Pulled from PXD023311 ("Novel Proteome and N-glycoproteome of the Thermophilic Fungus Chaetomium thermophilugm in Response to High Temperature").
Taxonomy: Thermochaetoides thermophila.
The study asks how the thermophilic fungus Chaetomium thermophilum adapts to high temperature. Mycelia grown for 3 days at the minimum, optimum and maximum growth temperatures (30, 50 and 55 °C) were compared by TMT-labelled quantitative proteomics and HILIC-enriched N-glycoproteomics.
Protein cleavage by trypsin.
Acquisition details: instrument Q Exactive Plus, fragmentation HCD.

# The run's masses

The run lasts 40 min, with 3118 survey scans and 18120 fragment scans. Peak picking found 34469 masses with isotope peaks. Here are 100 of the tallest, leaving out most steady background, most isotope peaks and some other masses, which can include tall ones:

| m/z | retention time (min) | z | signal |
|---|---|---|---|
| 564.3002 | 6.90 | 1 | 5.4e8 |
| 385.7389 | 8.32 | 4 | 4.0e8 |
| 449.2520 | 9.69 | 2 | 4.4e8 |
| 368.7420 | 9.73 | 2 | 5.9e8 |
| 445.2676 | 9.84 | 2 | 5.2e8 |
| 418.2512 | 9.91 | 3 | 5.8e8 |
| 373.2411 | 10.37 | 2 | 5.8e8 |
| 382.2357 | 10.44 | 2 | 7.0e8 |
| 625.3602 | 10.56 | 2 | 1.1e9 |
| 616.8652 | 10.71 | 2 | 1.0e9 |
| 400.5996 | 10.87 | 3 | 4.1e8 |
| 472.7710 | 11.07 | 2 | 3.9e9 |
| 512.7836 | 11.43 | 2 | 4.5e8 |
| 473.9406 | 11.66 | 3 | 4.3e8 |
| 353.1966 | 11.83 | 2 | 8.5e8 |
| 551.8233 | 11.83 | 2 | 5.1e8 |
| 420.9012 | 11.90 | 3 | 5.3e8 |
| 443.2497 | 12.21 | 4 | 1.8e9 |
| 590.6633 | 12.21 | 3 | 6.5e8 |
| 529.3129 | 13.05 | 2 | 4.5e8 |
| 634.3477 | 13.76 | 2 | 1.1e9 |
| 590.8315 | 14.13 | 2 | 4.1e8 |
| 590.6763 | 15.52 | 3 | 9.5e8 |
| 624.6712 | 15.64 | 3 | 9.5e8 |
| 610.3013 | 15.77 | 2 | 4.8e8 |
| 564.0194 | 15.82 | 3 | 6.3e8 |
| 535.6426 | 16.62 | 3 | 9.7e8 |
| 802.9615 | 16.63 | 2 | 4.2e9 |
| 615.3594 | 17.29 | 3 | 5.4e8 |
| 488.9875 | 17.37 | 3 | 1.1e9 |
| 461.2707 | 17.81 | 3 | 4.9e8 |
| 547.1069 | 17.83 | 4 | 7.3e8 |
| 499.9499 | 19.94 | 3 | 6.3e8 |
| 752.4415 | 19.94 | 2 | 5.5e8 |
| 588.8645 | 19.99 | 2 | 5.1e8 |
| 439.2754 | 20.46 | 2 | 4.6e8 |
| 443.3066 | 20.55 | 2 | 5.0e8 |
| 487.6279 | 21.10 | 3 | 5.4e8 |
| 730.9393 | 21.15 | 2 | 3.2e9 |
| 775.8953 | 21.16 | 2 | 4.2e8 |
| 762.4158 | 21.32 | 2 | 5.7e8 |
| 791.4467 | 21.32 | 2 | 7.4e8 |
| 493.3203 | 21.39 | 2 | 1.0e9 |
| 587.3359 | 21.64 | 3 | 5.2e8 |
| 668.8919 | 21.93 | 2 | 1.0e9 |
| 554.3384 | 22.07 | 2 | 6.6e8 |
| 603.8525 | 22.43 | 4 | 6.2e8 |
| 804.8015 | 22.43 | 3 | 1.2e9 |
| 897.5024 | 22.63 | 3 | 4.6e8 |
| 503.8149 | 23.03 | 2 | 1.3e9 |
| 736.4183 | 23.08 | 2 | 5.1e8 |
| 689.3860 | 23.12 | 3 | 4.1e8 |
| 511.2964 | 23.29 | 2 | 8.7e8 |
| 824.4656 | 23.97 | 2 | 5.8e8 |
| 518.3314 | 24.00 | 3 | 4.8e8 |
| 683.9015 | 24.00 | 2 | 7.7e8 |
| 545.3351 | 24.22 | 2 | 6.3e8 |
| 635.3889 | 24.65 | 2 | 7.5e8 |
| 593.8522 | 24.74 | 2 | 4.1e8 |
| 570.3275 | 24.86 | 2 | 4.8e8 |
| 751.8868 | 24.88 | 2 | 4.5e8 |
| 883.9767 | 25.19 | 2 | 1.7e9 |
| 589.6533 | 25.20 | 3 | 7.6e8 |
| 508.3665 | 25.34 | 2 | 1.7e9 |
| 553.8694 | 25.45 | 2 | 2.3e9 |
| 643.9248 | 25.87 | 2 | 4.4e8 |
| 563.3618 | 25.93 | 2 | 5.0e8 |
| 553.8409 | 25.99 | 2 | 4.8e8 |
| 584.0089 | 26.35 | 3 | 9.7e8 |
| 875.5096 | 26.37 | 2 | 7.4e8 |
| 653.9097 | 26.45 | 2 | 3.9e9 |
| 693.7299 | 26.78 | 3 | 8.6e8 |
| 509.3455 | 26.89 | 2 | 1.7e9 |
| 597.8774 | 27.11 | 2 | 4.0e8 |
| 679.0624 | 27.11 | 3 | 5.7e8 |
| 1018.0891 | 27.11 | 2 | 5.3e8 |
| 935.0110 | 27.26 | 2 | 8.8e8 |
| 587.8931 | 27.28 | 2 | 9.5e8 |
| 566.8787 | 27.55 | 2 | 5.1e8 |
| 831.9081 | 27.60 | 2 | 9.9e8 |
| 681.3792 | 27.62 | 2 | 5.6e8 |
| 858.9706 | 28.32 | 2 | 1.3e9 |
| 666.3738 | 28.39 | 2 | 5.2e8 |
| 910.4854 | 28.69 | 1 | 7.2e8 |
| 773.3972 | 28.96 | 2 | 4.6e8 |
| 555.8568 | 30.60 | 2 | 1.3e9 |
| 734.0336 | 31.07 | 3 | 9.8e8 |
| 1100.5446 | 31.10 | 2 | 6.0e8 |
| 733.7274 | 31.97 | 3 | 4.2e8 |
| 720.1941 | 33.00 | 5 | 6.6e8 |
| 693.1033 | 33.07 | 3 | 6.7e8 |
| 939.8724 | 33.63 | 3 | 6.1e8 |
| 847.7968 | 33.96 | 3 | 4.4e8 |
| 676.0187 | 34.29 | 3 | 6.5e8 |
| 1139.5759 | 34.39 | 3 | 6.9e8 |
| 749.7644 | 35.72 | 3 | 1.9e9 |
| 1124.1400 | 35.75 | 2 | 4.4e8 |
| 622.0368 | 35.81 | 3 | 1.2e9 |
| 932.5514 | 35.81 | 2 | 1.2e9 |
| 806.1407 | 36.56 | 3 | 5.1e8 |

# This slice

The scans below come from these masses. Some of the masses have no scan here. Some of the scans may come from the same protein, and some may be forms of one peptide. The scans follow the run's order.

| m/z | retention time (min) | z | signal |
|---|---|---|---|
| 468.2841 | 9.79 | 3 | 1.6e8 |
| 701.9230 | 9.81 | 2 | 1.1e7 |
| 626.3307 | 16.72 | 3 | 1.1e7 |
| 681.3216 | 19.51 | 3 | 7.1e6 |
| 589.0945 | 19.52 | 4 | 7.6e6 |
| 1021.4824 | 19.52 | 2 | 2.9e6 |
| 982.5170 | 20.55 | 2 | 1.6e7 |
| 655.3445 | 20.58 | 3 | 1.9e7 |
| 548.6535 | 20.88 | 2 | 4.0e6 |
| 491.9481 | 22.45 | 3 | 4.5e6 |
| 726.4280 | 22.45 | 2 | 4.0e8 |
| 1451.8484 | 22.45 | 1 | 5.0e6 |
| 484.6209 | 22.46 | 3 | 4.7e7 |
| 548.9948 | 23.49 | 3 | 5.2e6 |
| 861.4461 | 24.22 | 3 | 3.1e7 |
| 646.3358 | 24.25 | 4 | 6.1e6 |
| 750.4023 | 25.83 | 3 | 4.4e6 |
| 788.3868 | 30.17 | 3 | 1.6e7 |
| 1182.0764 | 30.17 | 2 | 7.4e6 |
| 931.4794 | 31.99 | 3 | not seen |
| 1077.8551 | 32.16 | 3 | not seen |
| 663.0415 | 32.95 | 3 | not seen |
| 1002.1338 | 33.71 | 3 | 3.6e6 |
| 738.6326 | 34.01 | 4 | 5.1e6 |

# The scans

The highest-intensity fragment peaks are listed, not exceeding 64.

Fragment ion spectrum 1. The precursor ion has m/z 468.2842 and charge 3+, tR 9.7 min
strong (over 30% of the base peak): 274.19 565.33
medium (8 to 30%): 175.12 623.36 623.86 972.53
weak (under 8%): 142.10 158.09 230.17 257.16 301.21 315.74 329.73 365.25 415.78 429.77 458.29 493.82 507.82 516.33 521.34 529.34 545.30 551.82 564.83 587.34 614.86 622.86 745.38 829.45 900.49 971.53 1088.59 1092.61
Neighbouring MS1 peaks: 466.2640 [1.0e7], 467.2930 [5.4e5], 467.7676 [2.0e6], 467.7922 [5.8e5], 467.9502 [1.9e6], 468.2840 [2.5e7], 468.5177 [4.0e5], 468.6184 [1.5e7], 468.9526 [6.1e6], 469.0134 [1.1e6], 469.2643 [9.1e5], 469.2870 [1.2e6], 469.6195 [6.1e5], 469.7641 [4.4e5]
Assignment: [TMT6plex]-AK[TMT6plex]AEGVDVR (prob. 99%)
From: Glutamate pyruvate transaminase (CTHT_0044020, G0S8Z8, Chaetomium thermophilum)
Peak annotations:
| m/z | ion |
|---|---|
| 158.09 | y1-NH3 |
| 175.12 | y1 |
| 230.17 | tag ion |
| 257.16 | y2-NH3 |
| 274.19 | y2 |
| 301.21 | b1 |
| 329.73 | b2^2 |
| 365.25 | b3^2 |
| 429.77 | b4^2 |
| 458.29 | b5^2 |
| 507.82 | b6^2 |
| 545.30 | y5 |
| 551.82 | y8^2 |
| 565.33 | b7^2 |
| 614.86 | b8^2 |
| 745.38 | y7 |

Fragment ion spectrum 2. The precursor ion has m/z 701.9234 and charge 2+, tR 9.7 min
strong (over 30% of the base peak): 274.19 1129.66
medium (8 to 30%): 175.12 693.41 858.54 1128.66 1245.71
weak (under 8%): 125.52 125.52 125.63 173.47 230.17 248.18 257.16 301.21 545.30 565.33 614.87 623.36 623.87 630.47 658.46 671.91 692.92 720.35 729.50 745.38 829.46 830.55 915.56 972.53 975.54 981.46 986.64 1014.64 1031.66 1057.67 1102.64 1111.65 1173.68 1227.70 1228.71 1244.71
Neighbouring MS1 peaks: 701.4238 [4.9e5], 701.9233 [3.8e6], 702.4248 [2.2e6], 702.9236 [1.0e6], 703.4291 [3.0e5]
Same neutral mass as scan 1, at another charge and at about the same time. The peaks in common include scan 1's b1, b7^2, b8^2, y1, y2, y5 and y7.
Assignment: [TMT6plex]-AK[TMT6plex]AEGVDVR (prob. 99%)
From: Glutamate pyruvate transaminase (CTHT_0044020, G0S8Z8, Chaetomium thermophilum)
Peak annotations:
| m/z | ion |
|---|---|
| 175.12 | y1 |
| 230.17 | tag ion |
| 257.16 | y2-NH3 |
| 274.19 | y2 |
| 301.21 | b1 |
| 545.30 | y5 |
| 565.33 | b7^2 |
| 614.87 | b8^2 |
| 630.47 | a2 |
| 658.46 | b2 |
| 692.92 | prec-H2O^2 |
| 693.41 | prec-NH3^2 |
| 729.50 | b3 |
| 745.38 | y7 |
| 830.55 | a4 |
| 858.54 | b4 |
| 915.56 | b5 |
| 986.64 | a6 |
| 1014.64 | b6 |
| 1102.64 | y8 |
| 1111.65 | b7-H2O |
| 1129.66 | b7 |

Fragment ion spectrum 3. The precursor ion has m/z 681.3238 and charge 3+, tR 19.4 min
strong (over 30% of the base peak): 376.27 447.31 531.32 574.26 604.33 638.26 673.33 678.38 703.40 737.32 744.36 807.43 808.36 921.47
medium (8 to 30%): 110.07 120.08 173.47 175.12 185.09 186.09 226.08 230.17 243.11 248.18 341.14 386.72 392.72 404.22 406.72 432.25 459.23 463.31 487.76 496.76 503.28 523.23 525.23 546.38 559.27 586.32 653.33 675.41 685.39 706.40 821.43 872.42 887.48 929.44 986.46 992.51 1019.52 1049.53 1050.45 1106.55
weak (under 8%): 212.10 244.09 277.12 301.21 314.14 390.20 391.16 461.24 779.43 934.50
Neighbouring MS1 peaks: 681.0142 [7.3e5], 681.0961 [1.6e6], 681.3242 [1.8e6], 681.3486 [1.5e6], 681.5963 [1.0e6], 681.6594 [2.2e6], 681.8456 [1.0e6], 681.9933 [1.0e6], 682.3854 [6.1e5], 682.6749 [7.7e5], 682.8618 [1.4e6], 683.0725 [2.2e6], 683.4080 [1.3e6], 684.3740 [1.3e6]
Assignment: [TMT6plex]-AMVFENAGGQAVDSNM[Oxidation]R (prob. 99%)
From: Fructose-1,6-bisphosphatase (CTHT_0042460, G0SAJ0, Chaetomium thermophilum)
Peak annotations:
| m/z | ion |
|---|---|
| 120.08 | imm F |
| 175.12 | y1 |
| 186.09 | int AGG |
| 230.17 | tag ion |
| 243.11 | int NAG |
| 301.21 | b1 |
| 314.14 | int AGGQ |
| 391.16 | int FEN |
| 432.25 | b2 |
| 459.23 | y4-CH4SO |
| 523.23 | y4 |
| 531.32 | b3 |
| 574.26 | y5-CH4SO |
| 638.26 | y5 |
| 673.33 | y6-CH4SO |
| 678.38 | b4 |
| 737.32 | y6 |
| 744.36 | y7-CH4SO |
| 779.43 | a5 |
| 807.43 | b5 |
| 808.36 | y7 |
| 872.42 | y8-CH4SO |
| 921.47 | b6 |
| 929.44 | y9-CH4SO |
| 986.46 | y10-CH4SO |
| 992.51 | b7 |
| 1049.53 | b8 |
| 1106.55 | b9 |

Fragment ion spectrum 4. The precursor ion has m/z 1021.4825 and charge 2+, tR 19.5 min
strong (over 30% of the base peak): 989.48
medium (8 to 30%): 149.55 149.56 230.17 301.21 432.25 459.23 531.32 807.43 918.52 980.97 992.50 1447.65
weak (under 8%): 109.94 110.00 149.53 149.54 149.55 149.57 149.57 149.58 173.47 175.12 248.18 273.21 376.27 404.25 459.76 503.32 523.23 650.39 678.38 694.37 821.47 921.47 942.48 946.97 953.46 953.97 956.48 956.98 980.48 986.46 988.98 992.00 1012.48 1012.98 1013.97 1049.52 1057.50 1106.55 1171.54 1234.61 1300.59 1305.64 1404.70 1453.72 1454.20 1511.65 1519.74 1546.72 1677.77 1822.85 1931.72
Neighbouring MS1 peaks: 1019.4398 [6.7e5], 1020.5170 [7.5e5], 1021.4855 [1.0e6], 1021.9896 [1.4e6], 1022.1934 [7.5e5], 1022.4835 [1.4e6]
Same neutral mass as scan 3, in a different charge state and at about the same time. The peaks in common include that scan's b4, b5, b6, b7, b8, b9, y1 and y4.
Assignment: [TMT6plex]-AMVFENAGGQAVDSNM[Oxidation]R (prob. 99%)
From: Fructose-1,6-bisphosphatase (CTHT_0042460, G0SAJ0, Chaetomium thermophilum)
Peak annotations:
| m/z | ion |
|---|---|
| 175.12 | y1 |
| 230.17 | tag ion |
| 273.21 | a1 |
| 301.21 | b1 |
| 404.25 | a2 |
| 432.25 | b2 |
| 459.23 | y4-CH4SO |
| 503.32 | a3 |
| 523.23 | y4 |
| 531.32 | b3 |
| 650.39 | a4 |
| 678.38 | b4 |
| 807.43 | b5 |
| 921.47 | b6 |
| 986.46 | y10-CH4SO |
| 989.48 | prec-CH4SO^2 |
| 992.50 | b7 |
| 1012.48 | prec-H2O^2 |
| 1012.98 | prec-H2O^2 M+1 |
| 1049.52 | b8 |
| 1057.50 | y11-CH4SO |
| 1106.55 | b9 |
| 1171.54 | y12-CH4SO |
| 1234.61 | b10 |
| 1305.64 | b11 |
| 1404.70 | b12 |
| 1447.65 | y14-CH4SO |
| 1511.65 | y14 |
| 1519.74 | b13 |
| 1546.72 | y15-CH4SO |
| 1677.77 | y16-CH4SO |

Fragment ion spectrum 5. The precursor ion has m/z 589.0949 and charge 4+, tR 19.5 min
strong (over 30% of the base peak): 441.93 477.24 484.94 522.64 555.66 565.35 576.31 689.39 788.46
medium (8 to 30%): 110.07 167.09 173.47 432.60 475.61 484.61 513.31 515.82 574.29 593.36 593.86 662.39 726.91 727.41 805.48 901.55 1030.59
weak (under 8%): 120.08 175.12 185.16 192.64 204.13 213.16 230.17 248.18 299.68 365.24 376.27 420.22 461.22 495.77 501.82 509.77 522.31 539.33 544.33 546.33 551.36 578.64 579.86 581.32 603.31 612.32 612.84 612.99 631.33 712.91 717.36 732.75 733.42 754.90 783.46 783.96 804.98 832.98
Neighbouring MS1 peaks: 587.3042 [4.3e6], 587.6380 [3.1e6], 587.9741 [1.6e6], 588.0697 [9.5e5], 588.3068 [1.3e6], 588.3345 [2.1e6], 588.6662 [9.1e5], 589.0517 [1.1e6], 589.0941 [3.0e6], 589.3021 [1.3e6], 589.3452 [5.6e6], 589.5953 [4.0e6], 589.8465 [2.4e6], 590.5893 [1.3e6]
Assignment: unknown

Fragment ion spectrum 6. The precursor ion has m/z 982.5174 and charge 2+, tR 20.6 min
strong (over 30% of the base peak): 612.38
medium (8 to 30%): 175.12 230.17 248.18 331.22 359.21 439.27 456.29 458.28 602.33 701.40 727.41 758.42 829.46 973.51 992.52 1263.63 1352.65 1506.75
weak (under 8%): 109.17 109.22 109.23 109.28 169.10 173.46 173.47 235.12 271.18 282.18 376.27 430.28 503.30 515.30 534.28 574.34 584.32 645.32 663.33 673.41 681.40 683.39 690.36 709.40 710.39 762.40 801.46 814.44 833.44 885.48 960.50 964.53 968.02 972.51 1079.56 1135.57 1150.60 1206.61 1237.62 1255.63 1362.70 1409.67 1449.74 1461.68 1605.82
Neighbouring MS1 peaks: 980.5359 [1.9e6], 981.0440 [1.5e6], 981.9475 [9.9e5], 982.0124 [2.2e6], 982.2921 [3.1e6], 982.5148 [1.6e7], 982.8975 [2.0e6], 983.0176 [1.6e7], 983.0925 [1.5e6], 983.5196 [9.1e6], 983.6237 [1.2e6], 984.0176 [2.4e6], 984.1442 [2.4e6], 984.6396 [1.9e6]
Assignment: [TMT6plex]-EVGSVGAYSASN[Deamidated]GVPAIR (prob. 99%)
From: Glutamate pyruvate transaminase (CTHT_0044020, G0S8Z8, Chaetomium thermophilum)
Peak annotations:
| m/z | ion |
|---|---|
| 169.10 | int PA |
| 175.12 | y1 |
| 230.17 | tag ion |
| 271.18 | y2-NH3 |
| 282.18 | int PAI |
| 331.22 | a1 |
| 359.21 | b1 |
| 430.28 | a2 |
| 439.27 | y4-NH3 |
| 456.29 | y4 |
| 458.28 | b2 |
| 515.30 | b3 |
| 574.34 | a4 |
| 584.32 | b4-H2O |
| 602.33 | b4 |
| 612.38 | y6 |
| 673.41 | a5 |
| 683.39 | b5-H2O |
| 701.40 | b5 |
| 727.41 | y7 |
| 758.42 | b6 |
| 801.46 | a7 |
| 814.44 | y8 |
| 829.46 | b7 |
| 885.48 | y9 |
| 964.53 | a8 |
| 972.51 | y10 |
| 973.51 | prec-H2O^2 |
| 992.52 | b8 |
| 1079.56 | b9 |
| 1135.57 | y11 |
| 1150.60 | b10 |
| 1206.61 | y12 |
| 1237.62 | b11 |
| 1263.63 | y13 |
| 1352.65 | b12 |
| 1362.70 | y14 |
| 1409.67 | b13 |
| 1449.74 | y15 |
| 1506.75 | y16 |

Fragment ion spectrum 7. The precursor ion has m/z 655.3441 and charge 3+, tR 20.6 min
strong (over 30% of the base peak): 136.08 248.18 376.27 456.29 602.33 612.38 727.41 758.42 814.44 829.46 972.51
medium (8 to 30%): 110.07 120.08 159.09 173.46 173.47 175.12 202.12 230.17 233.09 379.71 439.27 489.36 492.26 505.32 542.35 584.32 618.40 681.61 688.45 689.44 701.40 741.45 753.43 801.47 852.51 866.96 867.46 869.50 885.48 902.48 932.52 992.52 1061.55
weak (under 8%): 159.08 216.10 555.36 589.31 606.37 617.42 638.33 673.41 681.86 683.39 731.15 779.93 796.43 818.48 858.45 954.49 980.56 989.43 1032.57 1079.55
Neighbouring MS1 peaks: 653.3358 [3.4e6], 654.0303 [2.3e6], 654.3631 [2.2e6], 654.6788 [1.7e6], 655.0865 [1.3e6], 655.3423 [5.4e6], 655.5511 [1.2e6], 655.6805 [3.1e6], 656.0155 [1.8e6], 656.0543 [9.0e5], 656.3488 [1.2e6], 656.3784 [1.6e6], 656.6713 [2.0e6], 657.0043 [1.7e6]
Same neutral mass as scan 6, at another charge and at about the same time. Shared peaks include scan 6's b9, y1, y4, y6, y7, y8, y9 and y10.
Assignment: [TMT6plex]-EVGSVGAYSASN[Deamidated]GVPAIR (prob. 99%)
From: Glutamate pyruvate transaminase (CTHT_0044020, G0S8Z8, Chaetomium thermophilum)
Peak annotations:
| m/z | ion |
|---|---|
| 136.08 | imm Y |
| 159.08 | int SA |
| 175.12 | y1 |
| 230.17 | tag ion |
| 439.27 | y4-NH3 |
| 456.29 | y4 |
| 555.36 | y5 |
| 584.32 | b4-H2O |
| 602.33 | b4 |
| 612.38 | y6 |
| 673.41 | a5 |
| 683.39 | b5-H2O |
| 701.40 | b5 |
| 727.41 | y7 |
| 758.42 | b6 |
| 796.43 | y8-H2O |
| 801.47 | a7 |
| 814.44 | y8 |
| 829.46 | b7 |
| 867.46 | y9-H2O |
| 885.48 | y9 |
| 954.49 | y10-H2O |
| 972.51 | y10 |
| 992.52 | b8 |
| 1061.55 | b9-H2O |
| 1079.55 | b9 |

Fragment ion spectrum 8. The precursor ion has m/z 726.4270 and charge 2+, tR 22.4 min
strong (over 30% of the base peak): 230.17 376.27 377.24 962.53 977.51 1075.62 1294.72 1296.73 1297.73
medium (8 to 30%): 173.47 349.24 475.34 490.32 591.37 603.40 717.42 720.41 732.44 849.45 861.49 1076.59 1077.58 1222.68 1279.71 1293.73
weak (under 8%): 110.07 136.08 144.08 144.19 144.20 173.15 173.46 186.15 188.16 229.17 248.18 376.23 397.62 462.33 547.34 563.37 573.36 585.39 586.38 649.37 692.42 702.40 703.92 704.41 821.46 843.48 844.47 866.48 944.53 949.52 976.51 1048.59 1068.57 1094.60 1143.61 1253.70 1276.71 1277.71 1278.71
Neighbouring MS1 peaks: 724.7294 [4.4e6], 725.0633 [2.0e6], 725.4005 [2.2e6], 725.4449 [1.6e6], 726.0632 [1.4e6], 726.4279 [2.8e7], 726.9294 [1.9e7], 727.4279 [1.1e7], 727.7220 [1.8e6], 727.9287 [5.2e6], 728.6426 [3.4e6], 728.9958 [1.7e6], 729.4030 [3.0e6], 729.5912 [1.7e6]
Assignment: [TMT6plex]-FLTEEQVK[TMT6plex] (prob. 99%)
From: Fructose-1,6-bisphosphatase (CTHT_0042460, G0SAJ0, Chaetomium thermophilum)
Peak annotations:
| m/z | ion |
|---|---|
| 230.17 | tag ion |
| 349.24 | a1 |
| 376.27 | y1 |
| 377.24 | b1 |
| 462.33 | a2 |
| 475.34 | y2 |
| 490.32 | b2 |
| 563.37 | a3 |
| 573.36 | b3-H2O |
| 585.39 | y3-H2O |
| 586.38 | y3-NH3 |
| 591.37 | b3 |
| 603.40 | y3 |
| 692.42 | a4 |
| 702.40 | b4-H2O |
| 717.42 | prec-H2O^2 |
| 720.41 | b4 |
| 732.44 | y4 |
| 821.46 | a5 |
| 843.48 | y5-H2O |
| 849.45 | b5 |
| 861.49 | y5 |
| 944.53 | y6-H2O |
| 949.52 | a6 |
| 962.53 | y6 |
| 977.51 | b6 |
| 1075.62 | y7 |

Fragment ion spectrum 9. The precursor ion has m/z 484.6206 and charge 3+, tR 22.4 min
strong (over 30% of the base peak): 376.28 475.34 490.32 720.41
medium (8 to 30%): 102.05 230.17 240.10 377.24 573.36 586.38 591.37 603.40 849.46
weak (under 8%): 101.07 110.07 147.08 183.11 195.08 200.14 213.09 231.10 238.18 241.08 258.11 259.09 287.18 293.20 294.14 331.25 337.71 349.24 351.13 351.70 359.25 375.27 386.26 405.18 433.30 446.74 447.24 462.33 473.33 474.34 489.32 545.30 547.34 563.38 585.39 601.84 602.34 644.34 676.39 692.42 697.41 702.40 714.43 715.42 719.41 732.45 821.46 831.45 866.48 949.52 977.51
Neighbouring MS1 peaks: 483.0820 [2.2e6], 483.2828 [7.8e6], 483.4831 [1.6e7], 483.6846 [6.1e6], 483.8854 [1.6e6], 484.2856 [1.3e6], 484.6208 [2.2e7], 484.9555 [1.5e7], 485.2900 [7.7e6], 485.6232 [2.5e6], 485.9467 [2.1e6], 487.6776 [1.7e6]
The same neutral mass as scan 8, in a different charge state and at about the same time. Shared peaks include scan 8's b3, b4, b5, b6, y1, y2, y3 and y4.
Assignment: [TMT6plex]-FLTEEQVK[TMT6plex] (prob. 99%)
From: Fructose-1,6-bisphosphatase (CTHT_0042460, G0SAJ0, Chaetomium thermophilum)
Peak annotations:
| m/z | ion |
|---|---|
| 101.07 | imm Q |
| 102.05 | imm E |
| 213.09 | int TE-H2O |
| 230.17 | tag ion |
| 231.10 | int TE |
| 238.18 | y2^2 |
| 240.10 | int EQ-H2O |
| 241.08 | int EE-H2O |
| 258.11 | int EQ |
| 259.09 | int EE |
| 349.24 | a1 |
| 359.25 | y1-NH3 |
| 376.28 | y1 |
| 377.24 | b1 |
| 462.33 | a2 |
| 475.34 | y2 |
| 490.32 | b2 |
| 563.38 | a3 |
| 573.36 | b3-H2O |
| 585.39 | y3-H2O |
| 586.38 | y3-NH3 |
| 591.37 | b3 |
| 603.40 | y3 |
| 692.42 | a4 |
| 702.40 | b4-H2O |
| 714.43 | y4-H2O |
| 715.42 | y4-NH3 |
| 720.41 | b4 |
| 732.45 | y4 |
| 821.46 | a5 |
| 831.45 | b5-H2O |
| 849.46 | b5 |
| 949.52 | a6 |
| 977.51 | b6 |

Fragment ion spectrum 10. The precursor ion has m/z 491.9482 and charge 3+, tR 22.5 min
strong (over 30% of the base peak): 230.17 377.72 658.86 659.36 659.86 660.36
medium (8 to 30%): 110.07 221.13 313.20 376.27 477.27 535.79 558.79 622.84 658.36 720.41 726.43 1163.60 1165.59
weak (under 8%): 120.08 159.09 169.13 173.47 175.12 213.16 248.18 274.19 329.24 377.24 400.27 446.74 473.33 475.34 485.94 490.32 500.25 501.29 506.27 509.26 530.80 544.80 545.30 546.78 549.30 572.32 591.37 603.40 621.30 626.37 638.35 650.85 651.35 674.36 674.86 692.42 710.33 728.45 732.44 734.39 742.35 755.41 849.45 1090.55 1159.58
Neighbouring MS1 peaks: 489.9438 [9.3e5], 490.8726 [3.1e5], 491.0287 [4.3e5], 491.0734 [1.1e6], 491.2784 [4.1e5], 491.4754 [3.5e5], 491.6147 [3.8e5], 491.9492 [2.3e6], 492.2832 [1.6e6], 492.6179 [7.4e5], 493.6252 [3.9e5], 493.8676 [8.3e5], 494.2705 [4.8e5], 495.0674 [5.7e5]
Against scan 9, the neutral mass is about 21.98 Da heavier. Recurring here: that scan's b1, b2, b3, b4, y1, y2 and y3.
Assignment: [TMT6plex]-FLTEEQVK[TMT6plex] + a sodium ion in place of a proton (+21.982 Da) (site open) (prob. 90%)
From: Fructose-1,6-bisphosphatase (CTHT_0042460, G0SAJ0, Chaetomium thermophilum)
Peak annotations:
| m/z | ion |
|---|---|
| 120.08 | imm F |
| 230.17 | tag ion |
| 376.27 | y1 |
| 377.24 | b1 |
| 377.72 | y4^2 |
| 475.34 | y2 |
| 485.94 | prec-H2O^3 |
| 490.32 | b2 |
| 549.30 | y7^2 |
| 591.37 | b3 |
| 603.40 | y3 |
| 692.42 | a4 |
| 720.41 | b4 |

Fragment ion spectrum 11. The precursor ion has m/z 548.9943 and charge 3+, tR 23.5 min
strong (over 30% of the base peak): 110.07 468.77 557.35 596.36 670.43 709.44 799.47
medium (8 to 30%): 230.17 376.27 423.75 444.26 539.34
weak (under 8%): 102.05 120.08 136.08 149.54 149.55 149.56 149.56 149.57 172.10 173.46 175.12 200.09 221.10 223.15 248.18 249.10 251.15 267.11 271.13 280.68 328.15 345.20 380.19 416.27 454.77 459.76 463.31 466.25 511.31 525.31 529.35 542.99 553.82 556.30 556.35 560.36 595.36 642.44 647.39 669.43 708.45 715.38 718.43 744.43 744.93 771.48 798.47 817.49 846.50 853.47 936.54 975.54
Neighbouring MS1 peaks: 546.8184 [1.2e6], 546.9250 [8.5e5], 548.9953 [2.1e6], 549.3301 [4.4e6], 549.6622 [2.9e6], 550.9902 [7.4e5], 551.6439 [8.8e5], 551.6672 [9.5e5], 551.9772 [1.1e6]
Assignment: [TMT6plex]-DVLIEHLGYK[TMT6plex] (prob. 99%)
From: Glutamate pyruvate transaminase (CTHT_0044020, G0S8Z8, Chaetomium thermophilum)
Peak annotations:
| m/z | ion |
|---|---|
| 102.05 | imm E |
| 110.07 | imm H |
| 136.08 | imm Y |
| 223.15 | int HL-CO |
| 230.17 | tag ion |
| 249.10 | int EH-H2O |
| 251.15 | int HL |
| 267.11 | int EH |
| 345.20 | b1 |
| 376.27 | y1 |
| 380.19 | int IEH |
| 416.27 | a2 |
| 423.75 | y5^2 |
| 444.26 | b2 |
| 459.76 | b6-H2O^2 |
| 468.77 | b6^2 |
| 525.31 | b7^2 |
| 529.35 | a3 |
| 539.34 | y2 |
| 542.99 | prec-H2O^3 |
| 553.82 | b8^2 |
| 557.35 | b3 |
| 596.36 | y3 |
| 642.44 | a4 |
| 670.43 | b4 |
| 709.44 | y4 |
| 771.48 | a5 |
| 799.47 | b5 |
| 846.50 | y5 |
| 936.54 | b6 |
| 975.54 | y6 |

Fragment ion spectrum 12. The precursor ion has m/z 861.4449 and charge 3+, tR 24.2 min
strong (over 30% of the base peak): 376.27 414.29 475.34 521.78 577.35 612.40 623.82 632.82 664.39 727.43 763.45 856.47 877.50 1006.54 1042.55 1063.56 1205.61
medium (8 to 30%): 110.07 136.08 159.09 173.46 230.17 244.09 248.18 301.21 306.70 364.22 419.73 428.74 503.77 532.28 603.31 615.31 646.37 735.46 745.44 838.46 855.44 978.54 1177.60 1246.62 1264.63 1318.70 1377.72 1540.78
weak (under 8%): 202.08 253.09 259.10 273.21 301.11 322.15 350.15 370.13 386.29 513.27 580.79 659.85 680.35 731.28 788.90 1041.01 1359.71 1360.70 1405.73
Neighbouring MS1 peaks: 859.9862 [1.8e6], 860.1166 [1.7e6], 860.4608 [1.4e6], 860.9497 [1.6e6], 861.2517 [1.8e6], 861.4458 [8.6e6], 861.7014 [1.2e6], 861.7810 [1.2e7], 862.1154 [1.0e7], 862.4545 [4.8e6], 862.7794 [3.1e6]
Assignment: [TMT6plex]-AIYSVNEGNSLYWEDHVK[TMT6plex] (prob. 99%)
From: Fructose-1,6-bisphosphatase (CTHT_0042460, G0SAJ0, Chaetomium thermophilum)
Peak annotations:
| m/z | ion |
|---|---|
| 110.07 | imm H |
| 136.08 | imm Y |
| 159.09 | imm W |
| 202.08 | int NS |
| 230.17 | tag ion |
| 244.09 | int NE |
| 253.09 | int DH |
| 259.10 | int GNS |
| 273.21 | a1 |
| 301.11 | int NEG |
| 301.21 | b1 |
| 306.70 | y3^2 |
| 322.15 | int YW-CO |
| 350.15 | int YW |
| 364.22 | y4^2 |
| 376.27 | y1 |
| 386.29 | a2 |
| 414.29 | b2 |
| 419.73 | y5-H2O^2 |
| 428.74 | y5^2 |
| 475.34 | y2 |
| 513.27 | y6-NH3^2 |
| 521.78 | y6^2 |
| 577.35 | b3 |
| 603.31 | y7^2 |
| 612.40 | y3 |
| 646.37 | b4-H2O |
| 659.85 | y8^2 |
| 664.39 | b4 |
| 727.43 | y4 |
| 735.46 | a5 |
| 745.44 | b5-H2O |
| 763.45 | b5 |
| 788.90 | y11^2 |
| 838.46 | y5-H2O |
| 855.44 | prec-H2O^3 |
| 856.47 | y5 |
| 877.50 | b6 |
| 978.54 | a7 |
| 1006.54 | b7 |
| 1042.55 | y6 |
| 1063.56 | b8 |
| 1177.60 | b9 |
| 1205.61 | y7 |
| 1246.62 | b10-H2O |
| 1264.63 | b10 |
| 1318.70 | y8 |
| 1359.71 | b11-H2O |
| 1360.70 | b11-NH3 |
| 1377.72 | b11 |
| 1405.73 | y9 |
| 1540.78 | b12 |

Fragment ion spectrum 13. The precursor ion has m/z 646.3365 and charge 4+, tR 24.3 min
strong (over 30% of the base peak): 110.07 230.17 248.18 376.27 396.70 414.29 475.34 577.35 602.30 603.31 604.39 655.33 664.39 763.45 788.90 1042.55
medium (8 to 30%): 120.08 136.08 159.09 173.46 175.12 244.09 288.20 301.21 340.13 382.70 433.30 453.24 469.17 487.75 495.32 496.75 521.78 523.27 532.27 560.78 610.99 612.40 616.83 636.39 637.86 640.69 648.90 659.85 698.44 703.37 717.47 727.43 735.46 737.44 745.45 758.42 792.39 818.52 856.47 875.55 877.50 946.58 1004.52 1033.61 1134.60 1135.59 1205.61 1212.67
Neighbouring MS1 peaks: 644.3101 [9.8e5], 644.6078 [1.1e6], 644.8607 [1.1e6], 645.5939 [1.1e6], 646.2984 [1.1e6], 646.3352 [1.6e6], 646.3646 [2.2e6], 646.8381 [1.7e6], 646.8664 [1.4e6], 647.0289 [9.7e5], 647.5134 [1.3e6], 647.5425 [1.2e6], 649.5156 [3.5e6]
The same neutral mass as scan 12, in a different charge state and at about the same time. Shared peaks include scan 12's y4, y5, y6, y6^2, y7, y7^2, y8^2 and y11^2.
Assignment: [TMT6plex]-AIYSVNEGNSLYWEDHVK[TMT6plex] (prob. 99%)
From: Fructose-1,6-bisphosphatase (CTHT_0042460, G0SAJ0, Chaetomium thermophilum)
Peak annotations:
| m/z | ion |
|---|---|
| 110.07 | imm H |
| 136.08 | imm Y |
| 159.09 | imm W |
| 230.17 | tag ion |
| 244.09 | int NE |
| 301.21 | b1 |
| 376.27 | y1 |
| 414.29 | b2 |
| 475.34 | y2 |
| 521.78 | y6^2 |
| 577.35 | b3 |
| 603.31 | y7^2 |
| 612.40 | y3 |
| 636.39 | a4 |
| 659.85 | y8^2 |
| 664.39 | b4 |
| 703.37 | y9^2 |
| 727.43 | y4 |
| 735.46 | a5 |
| 745.45 | b5-H2O |
| 763.45 | b5 |
| 788.90 | y11^2 |
| 856.47 | y5 |
| 877.50 | b6 |
| 1042.55 | y6 |
| 1205.61 | y7 |

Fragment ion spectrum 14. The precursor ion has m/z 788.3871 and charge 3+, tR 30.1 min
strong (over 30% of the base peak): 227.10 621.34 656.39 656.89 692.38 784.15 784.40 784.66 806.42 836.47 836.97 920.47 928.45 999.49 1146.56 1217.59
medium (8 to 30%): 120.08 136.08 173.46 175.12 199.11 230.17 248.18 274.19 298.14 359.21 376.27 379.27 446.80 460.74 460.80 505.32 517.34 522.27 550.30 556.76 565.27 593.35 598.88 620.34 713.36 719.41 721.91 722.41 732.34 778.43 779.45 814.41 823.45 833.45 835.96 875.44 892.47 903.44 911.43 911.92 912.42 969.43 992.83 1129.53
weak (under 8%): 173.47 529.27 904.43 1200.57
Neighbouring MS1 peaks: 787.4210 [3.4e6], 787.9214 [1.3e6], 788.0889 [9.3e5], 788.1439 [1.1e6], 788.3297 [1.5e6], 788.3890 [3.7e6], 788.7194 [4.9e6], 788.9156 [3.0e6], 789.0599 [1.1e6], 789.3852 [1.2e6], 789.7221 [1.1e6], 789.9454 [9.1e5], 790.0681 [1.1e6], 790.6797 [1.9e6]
Assignment: [TMT6plex]-EYVANNPEAFANTYFEVR (prob. 99%)
From: Endo-1,3(4)-beta-glucanase-like protein (CTHT_0052110, G0SDK5, Chaetomium thermophilum)
Peak annotations:
| m/z | ion |
|---|---|
| 120.08 | imm F |
| 136.08 | imm Y |
| 175.12 | y1 |
| 199.11 | int PE-CO |
| 227.10 | int PE |
| 230.17 | tag ion |
| 274.19 | y2 |
| 298.14 | int PEA |
| 359.21 | b1 |
| 522.27 | b2 |
| 550.30 | y4 |
| 565.27 | y9-NH3^2 |
| 593.35 | a3 |
| 621.34 | b3 |
| 692.38 | b4 |
| 713.36 | y5 |
| 778.43 | a5 |
| 806.42 | b5 |
| 814.41 | y6 |
| 892.47 | a6 |
| 903.44 | b6-NH3 |
| 911.43 | y7-NH3 |
| 912.42 | y7-NH3 M+1 |
| 920.47 | b6 |
| 928.45 | y7 |
| 999.49 | y8 |
| 1129.53 | b8-NH3 |
| 1146.56 | b8 |
| 1200.57 | b9-NH3 |
| 1217.59 | b9 |

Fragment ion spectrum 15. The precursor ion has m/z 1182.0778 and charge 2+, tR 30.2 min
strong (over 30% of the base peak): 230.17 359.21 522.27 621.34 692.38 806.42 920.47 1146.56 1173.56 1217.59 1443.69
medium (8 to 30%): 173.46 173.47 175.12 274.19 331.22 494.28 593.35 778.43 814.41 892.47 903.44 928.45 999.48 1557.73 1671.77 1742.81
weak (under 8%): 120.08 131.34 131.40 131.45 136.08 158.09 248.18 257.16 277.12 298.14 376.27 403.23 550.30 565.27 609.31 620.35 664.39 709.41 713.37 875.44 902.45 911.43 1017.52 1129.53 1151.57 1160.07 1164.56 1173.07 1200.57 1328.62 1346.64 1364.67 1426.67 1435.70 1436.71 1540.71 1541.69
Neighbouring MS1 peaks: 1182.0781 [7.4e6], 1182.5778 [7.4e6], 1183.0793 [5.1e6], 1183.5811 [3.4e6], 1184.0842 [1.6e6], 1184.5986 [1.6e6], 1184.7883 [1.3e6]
Same neutral mass as scan 14, in a different charge state and at about the same time. Recurring here: scan 14's b9, y1, y2, y4, y5, y6, y7 and y8.
Assignment: [TMT6plex]-EYVANNPEAFANTYFEVR (prob. 99%)
From: Endo-1,3(4)-beta-glucanase-like protein (CTHT_0052110, G0SDK5, Chaetomium thermophilum)
Peak annotations:
| m/z | ion |
|---|---|
| 120.08 | imm F |
| 136.08 | imm Y |
| 158.09 | y1-NH3 |
| 175.12 | y1 |
| 230.17 | tag ion |
| 257.16 | y2-NH3 |
| 274.19 | y2 |
| 277.12 | int FE |
| 298.14 | int PEA |
| 331.22 | a1 |
| 359.21 | b1 |
| 403.23 | y3 |
| 494.28 | a2 |
| 522.27 | b2 |
| 550.30 | y4 |
| 565.27 | y9-NH3^2 |
| 593.35 | a3 |
| 609.31 | y10^2 |
| 621.34 | b3 |
| 664.39 | a4 |
| 692.38 | b4 |
| 713.37 | y5 |
| 778.43 | a5 |
| 806.42 | b5 |
| 814.41 | y6 |
| 892.47 | a6 |
| 902.45 | b6-H2O |
| 903.44 | b6-NH3 |
| 911.43 | y7-NH3 |
| 920.47 | b6 |
| 928.45 | y7 |
| 999.48 | y8 |
| 1017.52 | b7 |
| 1129.53 | b8-NH3 |
| 1146.56 | b8 |
| 1173.07 | prec-H2O^2 |
| 1173.56 | prec-NH3^2 |
| 1200.57 | b9-NH3 |
| 1217.59 | b9 |
| 1328.62 | y11-H2O |
| 1346.64 | y11 |
| 1364.67 | b10 |
| 1426.67 | y12-NH3 |
| 1435.70 | b11 |
| 1436.71 | b11 M+1 |
| 1443.69 | y12 |
| 1540.71 | y13-NH3 |
| 1557.73 | y13 |
| 1671.77 | y14 |
| 1742.81 | y15 |

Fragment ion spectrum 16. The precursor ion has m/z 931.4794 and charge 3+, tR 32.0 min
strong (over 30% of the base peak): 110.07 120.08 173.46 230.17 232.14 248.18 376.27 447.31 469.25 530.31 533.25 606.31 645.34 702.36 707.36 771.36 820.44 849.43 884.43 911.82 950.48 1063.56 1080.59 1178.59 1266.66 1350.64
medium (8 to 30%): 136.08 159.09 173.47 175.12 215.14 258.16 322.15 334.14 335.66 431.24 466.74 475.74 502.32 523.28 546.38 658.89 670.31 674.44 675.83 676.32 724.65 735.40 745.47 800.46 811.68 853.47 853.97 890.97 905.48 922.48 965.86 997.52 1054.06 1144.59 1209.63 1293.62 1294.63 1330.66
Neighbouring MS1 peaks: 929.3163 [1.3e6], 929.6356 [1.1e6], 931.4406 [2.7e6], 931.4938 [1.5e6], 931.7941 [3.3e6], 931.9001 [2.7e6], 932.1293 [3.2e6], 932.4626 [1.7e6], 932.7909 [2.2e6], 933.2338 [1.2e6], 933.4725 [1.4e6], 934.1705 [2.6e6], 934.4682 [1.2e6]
Assignment: [TMT6plex]-GGSVN[Deamidated]GFTLDNGLGEFILTHPNM[Oxidation]R (prob. 90%)
From: Fructose-1,6-bisphosphatase (CTHT_0042460, G0SAJ0, Chaetomium thermophilum)
Peak annotations:
| m/z | ion |
|---|---|
| 110.07 | imm H |
| 120.08 | imm F |
| 175.12 | y1 |
| 215.14 | int TL |
| 230.17 | tag ion |
| 258.16 | y2-CH4SO |
| 322.15 | y2 |
| 334.14 | int GEF |
| 335.66 | y5^2 |
| 431.24 | b3 |
| 469.25 | y4-CH4SO |
| 502.32 | a4 |
| 530.31 | b4 |
| 533.25 | y4 |
| 606.31 | y5-CH4SO |
| 645.34 | b5 |
| 670.31 | y5 |
| 702.36 | b6 |
| 707.36 | y6-CH4SO |
| 771.36 | y6 |
| 820.44 | y7-CH4SO |
| 849.43 | b7 |
| 884.43 | y7 |
| 922.48 | a8 |
| 950.48 | b8 |
| 997.52 | y8 |
| 1063.56 | b9 |
| 1080.59 | y9-CH4SO |
| 1144.59 | y9 |
| 1178.59 | b10 |
| 1209.63 | y10-CH4SO |
| 1266.66 | y11-CH4SO |
| 1330.66 | y11 |

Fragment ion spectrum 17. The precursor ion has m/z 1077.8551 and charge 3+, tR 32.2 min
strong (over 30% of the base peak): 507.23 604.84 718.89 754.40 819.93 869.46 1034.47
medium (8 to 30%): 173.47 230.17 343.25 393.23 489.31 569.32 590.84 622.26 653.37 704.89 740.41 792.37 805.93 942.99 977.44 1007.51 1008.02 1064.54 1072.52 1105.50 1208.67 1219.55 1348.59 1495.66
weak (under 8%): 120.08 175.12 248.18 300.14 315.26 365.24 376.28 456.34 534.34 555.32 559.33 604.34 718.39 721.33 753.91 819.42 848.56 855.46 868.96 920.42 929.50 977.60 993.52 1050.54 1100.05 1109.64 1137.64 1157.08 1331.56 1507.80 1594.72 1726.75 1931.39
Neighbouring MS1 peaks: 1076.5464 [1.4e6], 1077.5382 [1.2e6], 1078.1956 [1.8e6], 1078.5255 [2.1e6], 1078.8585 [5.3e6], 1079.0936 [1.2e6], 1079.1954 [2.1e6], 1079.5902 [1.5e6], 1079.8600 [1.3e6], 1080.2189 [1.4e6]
Assignment: [TMT6plex]-LRILYECAPM[Oxidation]AMVFENAGGQAVDSNMR (prob. 98%)
From: Fructose-1,6-bisphosphatase (CTHT_0042460, G0SAJ0, Chaetomium thermophilum)
Peak annotations:
| m/z | ion |
|---|---|
| 120.08 | imm F |
| 175.12 | y1 |
| 230.17 | tag ion |
| 315.26 | a1 |
| 343.25 | b1 |
| 507.23 | y4 |
| 622.26 | y5 |
| 718.39 | b10^2 |
| 721.33 | y6 |
| 753.91 | b11^2 |
| 792.37 | y7 |
| 819.42 | b12^2 |
| 868.96 | b13^2 |
| 920.42 | y8 |
| 977.44 | y9 |
| 1034.47 | y10 |
| 1105.50 | y11 |
| 1219.55 | y12 |
| 1331.56 | y13-NH3 |
| 1348.59 | y13 |
| 1495.66 | y14 |
| 1594.72 | y15 |

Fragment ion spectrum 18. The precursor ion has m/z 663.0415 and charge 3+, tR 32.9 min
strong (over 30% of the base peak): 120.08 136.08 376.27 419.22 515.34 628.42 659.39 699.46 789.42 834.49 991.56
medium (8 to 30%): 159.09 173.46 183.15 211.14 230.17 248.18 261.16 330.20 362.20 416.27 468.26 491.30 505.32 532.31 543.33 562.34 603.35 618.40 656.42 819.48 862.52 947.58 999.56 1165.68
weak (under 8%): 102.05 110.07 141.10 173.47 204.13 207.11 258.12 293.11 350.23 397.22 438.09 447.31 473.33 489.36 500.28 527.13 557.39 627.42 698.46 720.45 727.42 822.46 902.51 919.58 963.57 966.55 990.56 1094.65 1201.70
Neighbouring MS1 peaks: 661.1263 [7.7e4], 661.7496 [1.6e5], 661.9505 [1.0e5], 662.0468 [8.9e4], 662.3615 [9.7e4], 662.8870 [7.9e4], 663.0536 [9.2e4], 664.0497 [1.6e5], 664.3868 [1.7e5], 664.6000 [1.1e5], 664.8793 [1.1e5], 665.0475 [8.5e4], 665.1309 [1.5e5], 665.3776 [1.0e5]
Assignment: [TMT6plex]-TLLYGGIFAYPADK[TMT6plex] (prob. 90%)
From: Fructose-1,6-bisphosphatase (CTHT_0042460, G0SAJ0, Chaetomium thermophilum)
Peak annotations:
| m/z | ion |
|---|---|
| 120.08 | imm F |
| 136.08 | imm Y |
| 230.17 | tag ion |
| 330.20 | y4^2 |
| 376.27 | y1 |
| 491.30 | y2 |
| 557.39 | b3 |
| 562.34 | y3 |
| 659.39 | y4 |
| 720.45 | b4 |
| 822.46 | y5 |
| 834.49 | b6 |
| 919.58 | a7 |
| 947.58 | b7 |
| 1094.65 | b8 |
| 1165.68 | b9 |

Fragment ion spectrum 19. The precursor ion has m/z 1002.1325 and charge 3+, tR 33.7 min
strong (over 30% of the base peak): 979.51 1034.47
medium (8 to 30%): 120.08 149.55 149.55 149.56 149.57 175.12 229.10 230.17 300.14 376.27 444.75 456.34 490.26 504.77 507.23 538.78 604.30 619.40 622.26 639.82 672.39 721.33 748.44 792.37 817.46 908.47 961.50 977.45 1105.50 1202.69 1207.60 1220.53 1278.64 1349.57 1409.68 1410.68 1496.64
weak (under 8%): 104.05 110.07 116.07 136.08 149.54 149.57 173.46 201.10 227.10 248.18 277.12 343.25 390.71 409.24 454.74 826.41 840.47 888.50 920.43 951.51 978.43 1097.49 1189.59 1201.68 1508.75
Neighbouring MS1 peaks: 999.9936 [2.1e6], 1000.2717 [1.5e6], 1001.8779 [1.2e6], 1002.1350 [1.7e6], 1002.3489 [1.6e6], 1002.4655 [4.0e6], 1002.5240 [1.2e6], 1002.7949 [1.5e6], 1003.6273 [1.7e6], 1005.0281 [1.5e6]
Against scan 17, this peptide measures about 227.17 Da lighter. Shared peaks include scan 17's y4, y5, y6, y7, y8, y9, y10 and y11.
Assignment: [TMT6plex]-ILYEC[Carbamidomethyl]APMAMVFEN[Deamidated]AGGQAVDSNMR (prob. 99%)
From: Fructose-1,6-bisphosphatase (CTHT_0042460, G0SAJ0, Chaetomium thermophilum)
Peak annotations:
| m/z | ion |
|---|---|
| 104.05 | imm M |
| 120.08 | imm F |
| 136.08 | imm Y |
| 175.12 | y1 |
| 201.10 | int PM-CO |
| 229.10 | int PM |
| 230.17 | tag ion |
| 277.12 | int FE |
| 300.14 | int APM |
| 343.25 | b1 |
| 456.34 | b2 |
| 507.23 | y4 |
| 619.40 | b3 |
| 622.26 | y5 |
| 721.33 | y6 |
| 748.44 | b4 |
| 792.37 | y7 |
| 908.47 | b5 |
| 920.43 | y8 |
| 951.51 | a6 |
| 961.50 | b6-H2O |
| 977.45 | y9 |
| 979.51 | b6 |
| 1034.47 | y10 |
| 1105.50 | y11 |
| 1189.59 | b8-H2O |
| 1207.60 | b8 |
| 1220.53 | y12 |
| 1278.64 | b9 |
| 1349.57 | y13 |
| 1409.68 | b10 |
| 1410.68 | b10 M+1 |
| 1496.64 | y14 |
| 1508.75 | b11 |

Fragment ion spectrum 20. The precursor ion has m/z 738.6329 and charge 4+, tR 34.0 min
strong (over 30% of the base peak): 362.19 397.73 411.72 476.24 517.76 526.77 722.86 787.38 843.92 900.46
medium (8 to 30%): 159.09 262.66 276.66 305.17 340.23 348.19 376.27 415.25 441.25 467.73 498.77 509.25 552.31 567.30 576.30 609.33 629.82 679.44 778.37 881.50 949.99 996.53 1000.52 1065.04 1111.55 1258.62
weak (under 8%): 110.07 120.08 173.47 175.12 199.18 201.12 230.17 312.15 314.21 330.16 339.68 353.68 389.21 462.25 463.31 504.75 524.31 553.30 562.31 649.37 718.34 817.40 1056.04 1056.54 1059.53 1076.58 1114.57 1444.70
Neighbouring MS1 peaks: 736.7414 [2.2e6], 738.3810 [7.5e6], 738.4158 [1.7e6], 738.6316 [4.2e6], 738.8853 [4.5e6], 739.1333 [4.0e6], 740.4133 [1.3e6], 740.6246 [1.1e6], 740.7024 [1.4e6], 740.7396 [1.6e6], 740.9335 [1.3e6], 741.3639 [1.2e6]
Assignment: [TMT6plex]-ANHGNVETVIIEWFDDSDK[TMT6plex]FR selected as M+1 (prob. 99%)
From: Ubiquitin interaction domain-containing protein (CTHT_0028720, G0S7T2, Chaetomium thermophilum)
Peak annotations:
| m/z | ion |
|---|---|
| 110.07 | imm H |
| 120.08 | imm F |
| 159.09 | imm W |
| 175.12 | y1 |
| 201.12 | int TV |
| 230.17 | tag ion |
| 276.66 | b3^2 |
| 305.17 | b4^2 |
| 312.15 | int VET-H2O |
| 314.21 | int TVI |
| 330.16 | int VET |
| 340.23 | y3^2 |
| 353.68 | b5-NH3^2 |
| 362.19 | b5^2 |
| 411.72 | b6^2 |
| 415.25 | b2 |
| 441.25 | y5^2 |
| 467.73 | b7-NH3^2 |
| 476.24 | b7^2 |
| 498.77 | y6^2 |
| 517.76 | b8-H2O^2 |
| 524.31 | a3 |
| 526.77 | b8^2 |
| 552.31 | b3 |
| 567.30 | b9-H2O^2 |
| 576.30 | b9^2 |
| 609.33 | b4 |
| 629.82 | y8^2 |
| 679.44 | y3 |
| 722.86 | y9^2 |
| 778.37 | y10-H2O^2 |
| 787.38 | y10^2 |
| 843.92 | y11^2 |
| 881.50 | y5 |
| 900.46 | y12^2 |
| 949.99 | y13^2 |
| 996.53 | y6 |
| 1000.52 | y14^2 |
| 1056.04 | y15-H2O^2 |
| 1056.54 | y15-NH3^2 |
| 1065.04 | y15^2 |
| 1111.55 | y7 |
| 1114.57 | y16^2 |
| 1258.62 | y8 |
| 1444.70 | y9 |

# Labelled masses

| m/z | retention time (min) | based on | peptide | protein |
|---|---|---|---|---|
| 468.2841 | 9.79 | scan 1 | [TMT6plex]-AK[TMT6plex]AEGVDVR | Glutamate pyruvate transaminase (G0S8Z8) |
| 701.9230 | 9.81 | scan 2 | [TMT6plex]-AK[TMT6plex]AEGVDVR | Glutamate pyruvate transaminase (G0S8Z8) |
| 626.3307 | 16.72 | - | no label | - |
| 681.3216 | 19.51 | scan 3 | [TMT6plex]-AMVFENAGGQAVDSNM[Oxidation]R | Fructose-1,6-bisphosphatase (G0SAJ0) |
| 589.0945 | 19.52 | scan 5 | no label | - |
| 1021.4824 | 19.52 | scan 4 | [TMT6plex]-AMVFENAGGQAVDSNM[Oxidation]R | Fructose-1,6-bisphosphatase (G0SAJ0) |
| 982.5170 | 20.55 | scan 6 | [TMT6plex]-EVGSVGAYSASN[Deamidated]GVPAIR | Glutamate pyruvate transaminase (G0S8Z8) |
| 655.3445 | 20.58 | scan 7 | [TMT6plex]-EVGSVGAYSASN[Deamidated]GVPAIR | Glutamate pyruvate transaminase (G0S8Z8) |
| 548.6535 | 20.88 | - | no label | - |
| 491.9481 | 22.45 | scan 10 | [TMT6plex]-FLTEEQVK[TMT6plex], carrying a sodium ion in place of a proton (+21.982 Da) at an undetermined site | Fructose-1,6-bisphosphatase (G0SAJ0) |
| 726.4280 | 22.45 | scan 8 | [TMT6plex]-FLTEEQVK[TMT6plex] | Fructose-1,6-bisphosphatase (G0SAJ0) |
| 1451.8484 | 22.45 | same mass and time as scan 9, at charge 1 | [TMT6plex]-FLTEEQVK[TMT6plex] | Fructose-1,6-bisphosphatase (G0SAJ0) |
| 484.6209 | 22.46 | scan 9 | [TMT6plex]-FLTEEQVK[TMT6plex] | Fructose-1,6-bisphosphatase (G0SAJ0) |
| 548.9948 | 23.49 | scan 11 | [TMT6plex]-DVLIEHLGYK[TMT6plex] | Glutamate pyruvate transaminase (G0S8Z8) |
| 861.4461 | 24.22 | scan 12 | [TMT6plex]-AIYSVNEGNSLYWEDHVK[TMT6plex] | Fructose-1,6-bisphosphatase (G0SAJ0) |
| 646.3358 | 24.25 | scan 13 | [TMT6plex]-AIYSVNEGNSLYWEDHVK[TMT6plex] | Fructose-1,6-bisphosphatase (G0SAJ0) |
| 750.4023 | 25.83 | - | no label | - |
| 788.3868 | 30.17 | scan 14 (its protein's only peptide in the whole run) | [TMT6plex]-EYVANNPEAFANTYFEVR | Endo-1,3(4)-beta-glucanase-like protein (G0SDK5) (rests on one peptide) |
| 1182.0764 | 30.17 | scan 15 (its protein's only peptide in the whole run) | [TMT6plex]-EYVANNPEAFANTYFEVR | Endo-1,3(4)-beta-glucanase-like protein (G0SDK5) (rests on one peptide) |
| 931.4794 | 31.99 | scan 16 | [TMT6plex]-GGSVN[Deamidated]GFTLDNGLGEFILTHPNM[Oxidation]R | Fructose-1,6-bisphosphatase (G0SAJ0) |
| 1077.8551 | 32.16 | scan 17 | [TMT6plex]-LRILYECAPM[Oxidation]AMVFENAGGQAVDSNMR | Fructose-1,6-bisphosphatase (G0SAJ0) |
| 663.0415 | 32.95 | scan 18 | [TMT6plex]-TLLYGGIFAYPADK[TMT6plex] | Fructose-1,6-bisphosphatase (G0SAJ0) |
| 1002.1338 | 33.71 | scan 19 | [TMT6plex]-ILYEC[Carbamidomethyl]APMAMVFEN[Deamidated]AGGQAVDSNMR | Fructose-1,6-bisphosphatase (G0SAJ0) |
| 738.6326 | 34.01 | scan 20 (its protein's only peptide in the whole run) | [TMT6plex]-ANHGNVETVIIEWFDDSDK[TMT6plex]FR selected as M+1 | Ubiquitin interaction domain-containing protein (G0S7T2) (rests on one peptide) |

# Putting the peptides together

- Scans 1, 2, 6, 7 and 11: 3 peptides of Glutamate pyruvate transaminase (CTHT_0044020, G0S8Z8, Chaetomium thermophilum). These scans cover residues 90-99, 112-129 and 220-228 of its 488 residues.
- Scans 3, 4, 8, 9, 10, 12, 13, 16, 17, 18 and 19: 7 peptides of Fructose-1,6-bisphosphatase (CTHT_0042460, G0SAJ0, Chaetomium thermophilum). These scans cover residues 25-32, 189-212, 218-235, 267-280 and 287-313 of its 354 residues.